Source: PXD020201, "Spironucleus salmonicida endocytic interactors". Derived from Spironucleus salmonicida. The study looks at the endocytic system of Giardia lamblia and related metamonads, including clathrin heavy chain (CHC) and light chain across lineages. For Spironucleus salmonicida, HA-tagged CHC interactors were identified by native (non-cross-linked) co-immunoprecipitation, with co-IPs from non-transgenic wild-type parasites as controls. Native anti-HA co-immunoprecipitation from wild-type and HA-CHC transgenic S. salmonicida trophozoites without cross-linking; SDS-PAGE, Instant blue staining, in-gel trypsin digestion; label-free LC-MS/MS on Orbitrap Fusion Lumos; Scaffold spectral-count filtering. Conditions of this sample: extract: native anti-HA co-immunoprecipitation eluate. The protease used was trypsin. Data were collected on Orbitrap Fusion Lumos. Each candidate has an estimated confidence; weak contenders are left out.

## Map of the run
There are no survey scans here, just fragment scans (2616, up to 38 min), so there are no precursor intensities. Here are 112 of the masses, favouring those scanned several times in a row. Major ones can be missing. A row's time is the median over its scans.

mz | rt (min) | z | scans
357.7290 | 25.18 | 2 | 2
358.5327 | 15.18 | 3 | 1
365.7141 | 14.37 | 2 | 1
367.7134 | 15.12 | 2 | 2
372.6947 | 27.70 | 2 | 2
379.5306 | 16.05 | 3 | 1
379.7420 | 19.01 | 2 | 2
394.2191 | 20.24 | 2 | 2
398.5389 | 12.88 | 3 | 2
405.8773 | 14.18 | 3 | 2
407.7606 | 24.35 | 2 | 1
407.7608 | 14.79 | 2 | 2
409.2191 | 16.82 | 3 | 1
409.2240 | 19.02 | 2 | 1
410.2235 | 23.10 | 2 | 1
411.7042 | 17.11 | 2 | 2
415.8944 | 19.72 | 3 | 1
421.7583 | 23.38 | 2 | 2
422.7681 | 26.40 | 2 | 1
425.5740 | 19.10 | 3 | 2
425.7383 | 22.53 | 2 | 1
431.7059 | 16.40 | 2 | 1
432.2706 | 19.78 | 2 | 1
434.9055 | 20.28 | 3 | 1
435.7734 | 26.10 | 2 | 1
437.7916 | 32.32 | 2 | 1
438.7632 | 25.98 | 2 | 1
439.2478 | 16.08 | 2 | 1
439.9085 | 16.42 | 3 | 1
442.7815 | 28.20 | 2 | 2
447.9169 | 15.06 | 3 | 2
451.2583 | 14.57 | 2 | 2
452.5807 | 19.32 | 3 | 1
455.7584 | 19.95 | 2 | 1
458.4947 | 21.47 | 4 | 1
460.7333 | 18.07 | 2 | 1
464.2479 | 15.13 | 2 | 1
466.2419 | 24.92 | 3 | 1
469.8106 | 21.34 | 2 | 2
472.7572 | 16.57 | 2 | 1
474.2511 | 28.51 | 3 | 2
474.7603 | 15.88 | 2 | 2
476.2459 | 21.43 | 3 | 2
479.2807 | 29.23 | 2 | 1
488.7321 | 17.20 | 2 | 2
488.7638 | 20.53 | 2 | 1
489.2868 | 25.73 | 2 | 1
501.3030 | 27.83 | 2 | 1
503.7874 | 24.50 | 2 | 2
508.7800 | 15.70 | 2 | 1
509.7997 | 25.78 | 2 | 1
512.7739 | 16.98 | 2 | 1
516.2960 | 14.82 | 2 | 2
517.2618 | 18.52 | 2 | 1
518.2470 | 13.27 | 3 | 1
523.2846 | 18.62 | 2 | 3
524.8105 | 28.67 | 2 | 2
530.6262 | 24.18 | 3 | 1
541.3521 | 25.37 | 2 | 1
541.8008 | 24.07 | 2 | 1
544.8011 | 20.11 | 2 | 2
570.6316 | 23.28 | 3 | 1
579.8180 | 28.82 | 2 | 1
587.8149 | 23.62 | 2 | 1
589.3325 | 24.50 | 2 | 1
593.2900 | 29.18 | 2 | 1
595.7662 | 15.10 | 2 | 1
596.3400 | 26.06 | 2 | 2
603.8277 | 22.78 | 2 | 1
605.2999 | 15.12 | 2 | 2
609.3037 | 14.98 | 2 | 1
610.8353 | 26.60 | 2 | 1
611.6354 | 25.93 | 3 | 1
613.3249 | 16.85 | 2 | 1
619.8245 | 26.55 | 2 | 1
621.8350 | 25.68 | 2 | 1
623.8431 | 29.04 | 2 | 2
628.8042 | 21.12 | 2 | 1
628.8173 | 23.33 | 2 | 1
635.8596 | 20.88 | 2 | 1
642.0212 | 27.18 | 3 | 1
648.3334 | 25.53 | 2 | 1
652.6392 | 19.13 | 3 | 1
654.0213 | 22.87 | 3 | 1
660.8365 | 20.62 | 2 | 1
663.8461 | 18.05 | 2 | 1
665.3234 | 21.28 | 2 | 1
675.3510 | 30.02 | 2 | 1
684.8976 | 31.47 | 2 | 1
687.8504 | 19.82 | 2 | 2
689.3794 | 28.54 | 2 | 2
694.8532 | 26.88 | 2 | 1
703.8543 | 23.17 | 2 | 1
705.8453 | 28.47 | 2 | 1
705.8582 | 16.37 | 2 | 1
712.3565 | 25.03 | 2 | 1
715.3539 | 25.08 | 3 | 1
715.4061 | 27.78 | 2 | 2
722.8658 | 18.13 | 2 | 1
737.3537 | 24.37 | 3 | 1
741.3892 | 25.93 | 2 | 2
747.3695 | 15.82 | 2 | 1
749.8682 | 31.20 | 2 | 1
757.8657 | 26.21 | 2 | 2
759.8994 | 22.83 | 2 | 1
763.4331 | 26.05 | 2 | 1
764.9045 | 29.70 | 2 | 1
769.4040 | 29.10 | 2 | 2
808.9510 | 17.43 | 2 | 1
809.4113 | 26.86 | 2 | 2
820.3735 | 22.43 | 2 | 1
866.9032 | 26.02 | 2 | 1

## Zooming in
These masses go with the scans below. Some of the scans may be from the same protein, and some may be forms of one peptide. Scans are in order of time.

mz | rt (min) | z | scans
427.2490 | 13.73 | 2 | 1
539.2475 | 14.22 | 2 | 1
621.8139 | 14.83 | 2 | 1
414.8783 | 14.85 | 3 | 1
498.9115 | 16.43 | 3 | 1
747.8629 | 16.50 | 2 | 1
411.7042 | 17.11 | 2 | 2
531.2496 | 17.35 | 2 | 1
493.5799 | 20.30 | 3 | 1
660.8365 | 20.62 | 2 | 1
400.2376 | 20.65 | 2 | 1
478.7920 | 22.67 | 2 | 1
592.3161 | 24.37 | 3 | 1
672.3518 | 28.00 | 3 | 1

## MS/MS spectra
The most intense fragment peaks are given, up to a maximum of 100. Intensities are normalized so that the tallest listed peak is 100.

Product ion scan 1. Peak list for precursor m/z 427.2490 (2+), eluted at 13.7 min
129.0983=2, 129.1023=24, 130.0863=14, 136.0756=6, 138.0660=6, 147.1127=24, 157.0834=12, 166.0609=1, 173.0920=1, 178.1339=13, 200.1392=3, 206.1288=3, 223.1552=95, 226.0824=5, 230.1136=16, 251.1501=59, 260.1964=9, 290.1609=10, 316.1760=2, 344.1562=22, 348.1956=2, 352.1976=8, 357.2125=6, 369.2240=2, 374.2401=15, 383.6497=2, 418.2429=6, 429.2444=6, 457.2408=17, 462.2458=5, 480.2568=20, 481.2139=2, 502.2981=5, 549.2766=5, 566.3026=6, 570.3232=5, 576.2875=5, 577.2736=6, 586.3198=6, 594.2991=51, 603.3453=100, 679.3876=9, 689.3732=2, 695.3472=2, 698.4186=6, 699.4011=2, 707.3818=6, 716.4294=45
Sequences that fit:
- HITQNLK - 0.99
From: Uncharacterized protein (SS50377_10528, V6M798)
Peaks accounted for: y1-H2O (129.1023); y1-NH3 (130.0863); y1 (147.1127); a2 (223.1552); internal TQ (230.1136); b2 (251.1501); y2 (260.1964); internal TQN (344.1562); b3 (352.1976); y3-NH3 (357.2125); y3 (374.2401); p-H2O++ (418.2429); internal ITQN (457.2408); b4-H2O (462.2458); b4 (480.2568); y4 (502.2981); a5 (566.3026); b5-H2O (576.2875); b5-NH3 (577.2736); y5-NH3 (586.3198); b5 (594.2991); y5 (603.3453); a6 (679.3876); b6-H2O (689.3732); y6-H2O (698.4186); y6-NH3 (699.4011); b6 (707.3818); y6 (716.4294)

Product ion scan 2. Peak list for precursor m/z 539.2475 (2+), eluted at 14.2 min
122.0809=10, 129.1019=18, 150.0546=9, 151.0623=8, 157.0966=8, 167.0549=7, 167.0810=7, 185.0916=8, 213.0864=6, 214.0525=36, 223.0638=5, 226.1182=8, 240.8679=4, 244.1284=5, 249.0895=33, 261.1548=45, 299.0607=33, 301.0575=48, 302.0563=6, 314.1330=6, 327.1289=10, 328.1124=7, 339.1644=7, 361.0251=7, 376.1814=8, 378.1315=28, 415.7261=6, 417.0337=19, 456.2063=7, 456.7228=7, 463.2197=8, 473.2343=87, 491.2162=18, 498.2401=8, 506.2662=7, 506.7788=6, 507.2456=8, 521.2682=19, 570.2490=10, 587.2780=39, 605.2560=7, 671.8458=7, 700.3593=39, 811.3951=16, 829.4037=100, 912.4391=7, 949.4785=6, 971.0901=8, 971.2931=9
Sequences that fit:
- TM[+15.9949]EINPDNK - 0.99
From: Heat shock protein 90 (SS50377_11929, V6LTH4)
Peaks accounted for: y1-H2O (129.1019); b2-CH4SO (185.0916); internal PD (213.0864); y2-NH3 (244.1284); b2 (249.0895); y2 (261.1548); b3-CH4SO (314.1330); internal NPD (327.1289); y3 (376.1814); b3 (378.1315); y4-NH3 (456.2063); a4 (463.2197); y4 (473.2343); b4 (491.2162); p-CH4SO++ (507.2456); y5-NH3 (570.2490); y5 (587.2780); b5 (605.2560); y6 (700.3593); y7-H2O (811.3951); y7 (829.4037); y8-CH4SO (912.4391)

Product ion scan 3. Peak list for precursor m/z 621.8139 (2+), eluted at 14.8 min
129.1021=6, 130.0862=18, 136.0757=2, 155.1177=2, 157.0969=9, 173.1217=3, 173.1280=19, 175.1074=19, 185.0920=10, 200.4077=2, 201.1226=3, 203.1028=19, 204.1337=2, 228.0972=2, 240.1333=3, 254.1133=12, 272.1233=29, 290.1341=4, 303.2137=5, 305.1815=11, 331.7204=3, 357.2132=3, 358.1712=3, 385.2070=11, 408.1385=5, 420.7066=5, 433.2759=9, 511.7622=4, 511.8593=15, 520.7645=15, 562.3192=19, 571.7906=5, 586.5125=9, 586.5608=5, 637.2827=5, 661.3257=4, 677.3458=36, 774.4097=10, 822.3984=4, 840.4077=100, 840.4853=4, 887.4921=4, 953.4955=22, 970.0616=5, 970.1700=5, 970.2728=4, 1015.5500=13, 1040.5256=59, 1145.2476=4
Sequences that fit:
- TTSIYDEKTGK - 0.99
From: Uncharacterized protein (SS50377_10528, V6M798)
Peaks accounted for: y1-H2O (129.1021); y1-NH3 (130.0862); Y immonium (136.0757); internal SI-CO (173.1280); a2 (175.1074); b2-H2O (185.0920); internal SI (201.1226); b2 (203.1028); y2 (204.1337); b3-H2O (272.1233); b3 (290.1341); y3 (305.1815); b4-H2O (385.2070); internal YDE (408.1385); y7++ (420.7066); y4 (433.2759); y9-H2O++ (511.7622); y9++ (520.7645); y5 (562.3192); y6 (677.3458); y7-H2O (822.3984); y7 (840.4077); y8 (953.4955); y9 (1040.5256)

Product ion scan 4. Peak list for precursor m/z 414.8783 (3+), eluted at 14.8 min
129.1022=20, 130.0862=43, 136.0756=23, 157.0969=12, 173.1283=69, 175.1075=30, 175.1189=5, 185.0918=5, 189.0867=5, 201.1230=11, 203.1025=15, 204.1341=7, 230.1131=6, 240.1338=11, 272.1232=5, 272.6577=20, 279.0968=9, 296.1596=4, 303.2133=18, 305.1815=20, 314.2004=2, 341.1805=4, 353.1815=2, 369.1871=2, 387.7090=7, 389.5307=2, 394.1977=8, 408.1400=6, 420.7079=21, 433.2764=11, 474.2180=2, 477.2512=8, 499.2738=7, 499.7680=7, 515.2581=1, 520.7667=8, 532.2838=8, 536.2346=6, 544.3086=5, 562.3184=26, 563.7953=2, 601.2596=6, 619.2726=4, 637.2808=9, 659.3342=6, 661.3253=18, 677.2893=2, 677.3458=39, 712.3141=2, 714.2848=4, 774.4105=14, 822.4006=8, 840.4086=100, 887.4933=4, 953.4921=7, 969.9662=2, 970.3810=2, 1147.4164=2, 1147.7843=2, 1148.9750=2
Same neutral mass as scan 3, in a different charge state and at about the same time. Recurring here: that scan's y3, y4, y5, y6, y7, y7++, y8 and y9++.
Sequences that fit:
- TTSIYDEKTGK - 0.99
From: Uncharacterized protein (SS50377_10528, V6M798)
Peaks accounted for: y1-H2O (129.1022); y1-NH3 (130.0862); Y immonium (136.0756); internal SI-CO (173.1283); a2 (175.1075); b2-H2O (185.0918); internal TS (189.0867); internal SI (201.1230); b2 (203.1025); y2 (204.1341); b3-H2O (272.1232); y5-H2O++ (272.6577); internal YD (279.0968); y3 (305.1815); internal YDE (408.1400); y7++ (420.7079); y4 (433.2764); internal DEKT (474.2180); y8++ (477.2512); y9++ (520.7667); internal YDEK (536.2346); y5-H2O (544.3086); y5 (562.3184); y6-H2O (659.3342); y6 (677.3458); y7-H2O (822.4006); y7 (840.4086); y8 (953.4921)

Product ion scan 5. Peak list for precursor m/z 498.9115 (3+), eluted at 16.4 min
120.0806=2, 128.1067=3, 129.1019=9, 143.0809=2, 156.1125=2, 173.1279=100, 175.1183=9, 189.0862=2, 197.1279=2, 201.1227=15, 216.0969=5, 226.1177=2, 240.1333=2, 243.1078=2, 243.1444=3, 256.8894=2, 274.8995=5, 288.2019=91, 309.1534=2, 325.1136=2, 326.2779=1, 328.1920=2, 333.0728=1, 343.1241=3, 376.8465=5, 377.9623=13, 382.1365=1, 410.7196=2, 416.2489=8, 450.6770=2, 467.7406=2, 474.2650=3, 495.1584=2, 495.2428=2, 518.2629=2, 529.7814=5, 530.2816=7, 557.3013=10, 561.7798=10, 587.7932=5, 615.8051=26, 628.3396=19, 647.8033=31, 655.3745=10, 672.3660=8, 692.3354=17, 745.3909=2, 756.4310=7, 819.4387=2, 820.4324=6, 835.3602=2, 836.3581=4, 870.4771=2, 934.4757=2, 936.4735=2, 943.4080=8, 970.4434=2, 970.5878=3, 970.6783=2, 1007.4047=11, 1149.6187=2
Sequences that fit:
- SLGDSTNKAM[+15.9949]ADIR - 0.99
From: Uncharacterized protein (SS50377_10528, V6M798)
Peaks accounted for: a2 (173.1279); y1 (175.1183); internal ST (189.0862); b2 (201.1227); internal TN (216.0969); b3-H2O (240.1333); internal NK (243.1444); y2 (288.2019); y7++ (410.7196); y8++ (467.7406); y4 (474.2650); y9++ (518.2629); y10-CH4SO++ (529.7814); y10-CH4SO++ iso1 (530.2816); y5-CH4SO (557.3013); y10++ (561.7798); y12-CH4SO++ (615.8051); y6-CH4SO (628.3396); y12++ (647.8033); y6 (692.3354); y7-CH4SO (756.4310); y7 (820.4324); y8-CH4SO (870.4771); y8 (934.4757)

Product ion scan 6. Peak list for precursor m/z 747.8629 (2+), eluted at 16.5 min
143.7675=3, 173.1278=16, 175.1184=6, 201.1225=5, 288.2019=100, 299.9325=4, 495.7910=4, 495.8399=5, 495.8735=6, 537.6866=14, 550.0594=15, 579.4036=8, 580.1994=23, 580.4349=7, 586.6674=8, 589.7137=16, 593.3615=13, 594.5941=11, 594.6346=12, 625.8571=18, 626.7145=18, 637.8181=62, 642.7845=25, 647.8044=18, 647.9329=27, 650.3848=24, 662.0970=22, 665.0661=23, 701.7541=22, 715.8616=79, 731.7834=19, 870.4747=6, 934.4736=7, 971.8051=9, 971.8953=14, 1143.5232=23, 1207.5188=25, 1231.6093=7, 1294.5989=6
The same neutral mass as scan 5, at another charge and at about the same time. Shared peaks include scan 5's b2, y1, y2, y8 and y12++.
Sequences that fit:
- SLGDSTNKAM[+15.9949]ADIR - 0.90
From: Uncharacterized protein (SS50377_10528, V6M798)
Peaks accounted for: a2 (173.1278); y1 (175.1184); b2 (201.1225); y2 (288.2019); y12++ (647.8044); p-CH4SO++ (715.8616); y8-CH4SO (870.4747); y8 (934.4736); b12-CH4SO (1143.5232); b12 (1207.5188); y12 (1294.5989)

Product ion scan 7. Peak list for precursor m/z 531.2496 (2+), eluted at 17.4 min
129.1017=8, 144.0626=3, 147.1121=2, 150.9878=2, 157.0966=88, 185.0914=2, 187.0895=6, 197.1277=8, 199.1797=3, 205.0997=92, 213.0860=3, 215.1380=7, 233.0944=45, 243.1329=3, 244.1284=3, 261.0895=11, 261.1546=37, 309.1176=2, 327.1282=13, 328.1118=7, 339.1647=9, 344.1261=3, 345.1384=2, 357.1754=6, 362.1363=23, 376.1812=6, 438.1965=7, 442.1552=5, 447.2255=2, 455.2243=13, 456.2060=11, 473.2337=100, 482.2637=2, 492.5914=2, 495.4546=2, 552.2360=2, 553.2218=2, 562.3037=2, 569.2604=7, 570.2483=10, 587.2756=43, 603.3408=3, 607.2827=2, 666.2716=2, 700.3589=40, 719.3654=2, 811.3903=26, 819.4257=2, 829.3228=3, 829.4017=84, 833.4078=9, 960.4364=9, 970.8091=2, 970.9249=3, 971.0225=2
Relative to scan 2, the neutral mass is about 16.00 Da lighter. Recurring here: scan 2's y2, y3, y4, y5, y6 and y7. Shifted by that mass: scan 2's b2 to 233.0944, b3 to 362.1363.
Sequences that fit:
- TMEINPDNK - 0.99
From: Heat shock protein 90 (SS50377_11929, V6LTH4)
Peaks accounted for: y1-H2O (129.1017); y1 (147.1121); internal PD-CO (185.0914); a2 (205.0997); internal PD (213.0860); internal EI-CO (215.1380); b2 (233.0944); internal EI (243.1329); y2-NH3 (244.1284); internal ME (261.0895); y2 (261.1546); internal NPD (327.1282); internal EIN-H2O (339.1647); b3-H2O (344.1261); internal EIN (357.1754); b3 (362.1363); y3 (376.1812); y4-H2O (455.2243); y4-NH3 (456.2060); y4 (473.2337); y5-H2O (569.2604); y5-NH3 (570.2483); y5 (587.2756); y6 (700.3589); y7-H2O (811.3903); y7 (829.4017); y8 (960.4364)

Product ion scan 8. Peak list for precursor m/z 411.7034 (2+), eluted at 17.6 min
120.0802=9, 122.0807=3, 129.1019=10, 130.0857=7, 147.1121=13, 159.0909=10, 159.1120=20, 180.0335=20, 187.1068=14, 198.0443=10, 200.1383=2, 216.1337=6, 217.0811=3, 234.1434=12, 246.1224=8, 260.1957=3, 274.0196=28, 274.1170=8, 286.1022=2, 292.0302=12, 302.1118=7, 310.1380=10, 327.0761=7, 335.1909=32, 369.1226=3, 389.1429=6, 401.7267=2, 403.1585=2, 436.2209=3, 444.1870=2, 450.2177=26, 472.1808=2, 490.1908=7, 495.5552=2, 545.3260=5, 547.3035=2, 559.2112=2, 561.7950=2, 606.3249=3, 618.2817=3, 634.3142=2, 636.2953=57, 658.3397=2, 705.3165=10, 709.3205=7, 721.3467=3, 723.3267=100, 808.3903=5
Sequences that fit:
- VSWDTSK - 0.99
From: Uncharacterized protein (SS50377_10528, V6M798)
Peaks accounted for: y1-H2O (129.1019); y1-NH3 (130.0857); y1 (147.1121); W immonium (159.0909); a2 (159.1120); b2 (187.1068); y2-H2O (216.1337); internal DT (217.0811); y2 (234.1434); internal SW-CO (246.1224); internal SW (274.1170); internal WD (302.1118); y5-NH3++ (310.1380); y3 (335.1909); internal SWD (389.1429); internal WDT (403.1585); y4 (450.2177); internal SWDT (490.1908); y5-H2O (618.2817); y5 (636.2953); y6-H2O (705.3165); y6 (723.3267)

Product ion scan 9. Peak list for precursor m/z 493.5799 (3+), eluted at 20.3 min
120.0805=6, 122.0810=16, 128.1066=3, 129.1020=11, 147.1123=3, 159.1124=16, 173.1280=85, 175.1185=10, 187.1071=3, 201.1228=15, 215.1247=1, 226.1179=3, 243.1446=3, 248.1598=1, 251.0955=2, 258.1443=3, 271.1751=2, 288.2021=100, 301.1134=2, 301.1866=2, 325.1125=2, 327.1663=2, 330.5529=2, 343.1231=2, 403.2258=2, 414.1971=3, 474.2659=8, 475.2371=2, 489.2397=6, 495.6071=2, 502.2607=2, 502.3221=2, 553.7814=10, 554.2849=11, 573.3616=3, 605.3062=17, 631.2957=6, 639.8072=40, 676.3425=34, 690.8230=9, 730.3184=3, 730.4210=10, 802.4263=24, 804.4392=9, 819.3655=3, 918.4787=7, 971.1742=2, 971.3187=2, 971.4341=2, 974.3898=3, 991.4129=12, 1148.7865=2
Against scan 6, this peptide measures about 15.99 Da lighter. Shared peaks include that scan's b2, y1 and y2. Moved by the same mass, divided by the ion's charge: that scan's y8 to 918.4787, y12++ to 639.8072.
Sequences that fit:
- SLGDSTNKAMADIR - 0.99
From: Uncharacterized protein (SS50377_10528, V6M798)
Peaks accounted for: a2 (173.1280); y1 (175.1185); b2 (201.1228); internal NK (243.1446); b3 (258.1443); y2-NH3 (271.1751); y2 (288.2021); y3 (403.2258); y4 (474.2659); y10++ (553.7814); y10++ iso1 (554.2849); y5 (605.3062); y12-NH3++ (631.2957); y12++ (639.8072); y6 (676.3425); y7 (804.4392); y8 (918.4787)

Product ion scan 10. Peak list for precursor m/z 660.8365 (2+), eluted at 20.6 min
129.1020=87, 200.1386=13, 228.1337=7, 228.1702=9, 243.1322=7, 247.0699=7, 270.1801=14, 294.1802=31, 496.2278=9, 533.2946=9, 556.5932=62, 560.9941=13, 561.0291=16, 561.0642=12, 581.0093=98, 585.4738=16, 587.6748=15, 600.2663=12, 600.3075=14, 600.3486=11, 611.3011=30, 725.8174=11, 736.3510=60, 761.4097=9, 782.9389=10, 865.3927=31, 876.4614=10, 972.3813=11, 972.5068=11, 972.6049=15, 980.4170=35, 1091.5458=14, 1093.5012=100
Sequences that fit:
- VKLDEPESEFK - 0.99
From: Uncharacterized protein (SS50377_10528, V6M798)
Peaks accounted for: y1-H2O (129.1020); b2 (228.1702); y2 (294.1802); y10++ (611.3011); y6 (736.3510); y7 (865.3927); y8 (980.4170); y9 (1093.5012)

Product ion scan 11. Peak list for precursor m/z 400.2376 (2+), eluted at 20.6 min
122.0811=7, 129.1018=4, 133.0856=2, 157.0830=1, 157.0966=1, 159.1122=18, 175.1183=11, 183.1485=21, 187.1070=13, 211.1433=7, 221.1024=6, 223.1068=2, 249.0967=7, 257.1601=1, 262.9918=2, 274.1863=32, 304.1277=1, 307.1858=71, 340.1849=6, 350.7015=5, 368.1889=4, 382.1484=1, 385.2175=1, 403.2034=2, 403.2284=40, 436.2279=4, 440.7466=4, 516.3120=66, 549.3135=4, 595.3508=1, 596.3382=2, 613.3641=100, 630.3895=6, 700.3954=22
Sequences that fit:
- VSPLEVR - 0.99
From: Uncharacterized protein (SS50377_22945, A0A9P8S044)
Peaks accounted for: a2 (159.1122); y1 (175.1183); internal PL-CO (183.1485); b2 (187.1070); internal PL (211.1433); y2-NH3 (257.1601); y2 (274.1863); y5++ (307.1858); internal PLE (340.1849); y6++ (350.7015); y3-H2O (385.2175); y3 (403.2284); y4 (516.3120); y5-H2O (595.3508); y5-NH3 (596.3382); y5 (613.3641); y6 (700.3954)

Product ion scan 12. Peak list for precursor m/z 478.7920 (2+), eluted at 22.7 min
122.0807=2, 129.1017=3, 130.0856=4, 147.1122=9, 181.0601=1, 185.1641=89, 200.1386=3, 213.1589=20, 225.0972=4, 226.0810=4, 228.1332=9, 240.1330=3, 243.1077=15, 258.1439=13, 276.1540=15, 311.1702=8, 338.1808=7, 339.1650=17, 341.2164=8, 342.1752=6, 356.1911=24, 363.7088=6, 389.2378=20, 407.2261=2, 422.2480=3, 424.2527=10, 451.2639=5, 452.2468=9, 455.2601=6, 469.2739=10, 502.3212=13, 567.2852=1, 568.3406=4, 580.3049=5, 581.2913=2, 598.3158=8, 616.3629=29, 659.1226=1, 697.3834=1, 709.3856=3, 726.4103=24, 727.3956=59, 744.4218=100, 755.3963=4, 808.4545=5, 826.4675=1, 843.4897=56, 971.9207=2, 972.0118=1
Sequences that fit:
- IVQNLLEK - 0.99
From: Heat shock protein 90 (SS50377_11929, V6LTH4)
Peaks accounted for: y1-H2O (129.1017); y1-NH3 (130.0856); y1 (147.1122); a2 (185.1641); internal VQ-CO (200.1386); b2 (213.1589); internal VQ (228.1332); internal QN (243.1077); y2-H2O (258.1439); y2 (276.1540); b3 (341.2164); internal VQN (342.1752); internal QNL (356.1911); y6-H2O++ (363.7088); y3 (389.2378); y7++ (422.2480); b4 (455.2601); internal QNLL (469.2739); y4 (502.3212); b5 (568.3406); y5 (616.3629); y6-H2O (726.4103); y6-NH3 (727.3956); y6 (744.4218); y7-NH3 (826.4675); y7 (843.4897)

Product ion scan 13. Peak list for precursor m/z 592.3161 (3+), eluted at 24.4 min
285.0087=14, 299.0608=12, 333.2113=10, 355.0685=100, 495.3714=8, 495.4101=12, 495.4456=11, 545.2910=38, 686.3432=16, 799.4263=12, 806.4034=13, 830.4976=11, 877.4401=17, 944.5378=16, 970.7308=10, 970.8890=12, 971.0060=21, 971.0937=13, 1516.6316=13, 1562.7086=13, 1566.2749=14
Sequences that fit:
- ISQNKDLVANFPDSVK - 0.90
From: Uncharacterized protein (SS50377_10528, V6M798)
Peaks accounted for: y3 (333.2113); y5 (545.2910); b6 (686.3432); b7 (799.4263); y7 (806.4034); y8 (877.4401)

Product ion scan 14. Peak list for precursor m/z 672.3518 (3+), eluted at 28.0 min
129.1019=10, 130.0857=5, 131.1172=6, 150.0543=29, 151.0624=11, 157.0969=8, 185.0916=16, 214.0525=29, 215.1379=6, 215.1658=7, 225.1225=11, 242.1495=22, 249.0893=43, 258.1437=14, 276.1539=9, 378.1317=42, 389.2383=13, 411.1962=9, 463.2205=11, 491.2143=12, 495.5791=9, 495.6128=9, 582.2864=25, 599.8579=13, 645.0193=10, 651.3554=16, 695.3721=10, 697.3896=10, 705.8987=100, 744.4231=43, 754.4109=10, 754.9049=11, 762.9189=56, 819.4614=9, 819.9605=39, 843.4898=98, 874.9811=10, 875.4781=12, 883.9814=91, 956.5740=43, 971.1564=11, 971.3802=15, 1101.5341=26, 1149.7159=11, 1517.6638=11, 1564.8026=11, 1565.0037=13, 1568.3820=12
Relative to scan 2, this peptide measures about 937.55 Da heavier. Recurring here: scan 2's b2, b3 and b4.
Sequences that fit:
- TM[+15.9949]EINPDNKIVQNLLEK - 0.99
From: Heat shock protein 90 (SS50377_11929, V6LTH4)
Peaks accounted for: y1-H2O (129.1019); y1-NH3 (130.0857); b2-CH4SO (185.0916); b2 (249.0893); y2-H2O (258.1437); y2 (276.1539); b3 (378.1317); y3 (389.2383); a4 (463.2205); b4 (491.2143); y10++ (599.8579); y12-NH3++ (697.3896); y12++ (705.8987); y6 (744.4231); y13-NH3++ (754.4109); y13++ (762.9189); y14++ (819.4614); y7 (843.4898); y15-H2O++ (874.9811); y15-H2O++ iso1 (875.4781); y15++ (883.9814); y8 (956.5740)

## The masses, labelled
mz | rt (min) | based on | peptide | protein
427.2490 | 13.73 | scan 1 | HITQNLK | Uncharacterized protein (V6M798)
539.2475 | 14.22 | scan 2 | TM[+15.9949]EINPDNK | Heat shock protein 90 (V6LTH4)
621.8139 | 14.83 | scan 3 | TTSIYDEKTGK | Uncharacterized protein (V6M798)
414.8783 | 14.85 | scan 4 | TTSIYDEKTGK | Uncharacterized protein (V6M798)
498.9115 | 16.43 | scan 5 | SLGDSTNKAM[+15.9949]ADIR | Uncharacterized protein (V6M798)
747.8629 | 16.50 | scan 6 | SLGDSTNKAM[+15.9949]ADIR | Uncharacterized protein (V6M798)
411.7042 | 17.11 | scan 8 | VSWDTSK | Uncharacterized protein (V6M798)
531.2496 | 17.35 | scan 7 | TMEINPDNK | Heat shock protein 90 (V6LTH4)
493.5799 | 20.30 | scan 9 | SLGDSTNKAMADIR | Uncharacterized protein (V6M798)
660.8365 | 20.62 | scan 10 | VKLDEPESEFK | Uncharacterized protein (V6M798)
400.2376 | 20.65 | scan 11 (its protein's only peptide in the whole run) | VSPLEVR | Uncharacterized protein (A0A9P8S044) (rests on one peptide)
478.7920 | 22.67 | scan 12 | IVQNLLEK | Heat shock protein 90 (V6LTH4)
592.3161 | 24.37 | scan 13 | ISQNKDLVANFPDSVK | Uncharacterized protein (V6M798)
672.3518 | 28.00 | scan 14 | TM[+15.9949]EINPDNKIVQNLLEK | Heat shock protein 90 (V6LTH4)

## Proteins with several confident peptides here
- Scans 1, 3, 4, 5, 6, 8, 9, 10 and 13: 6 peptides of Uncharacterized protein (SS50377_10528, V6M798). These scans cover residues 207-222, 276-303 and 369-390 of its 539 residues.
- Scans 2, 7, 12 and 14: 3 peptides of Heat shock protein 90 (SS50377_11929, V6LTH4). These scans cover residues 605-621 of its 696 residues.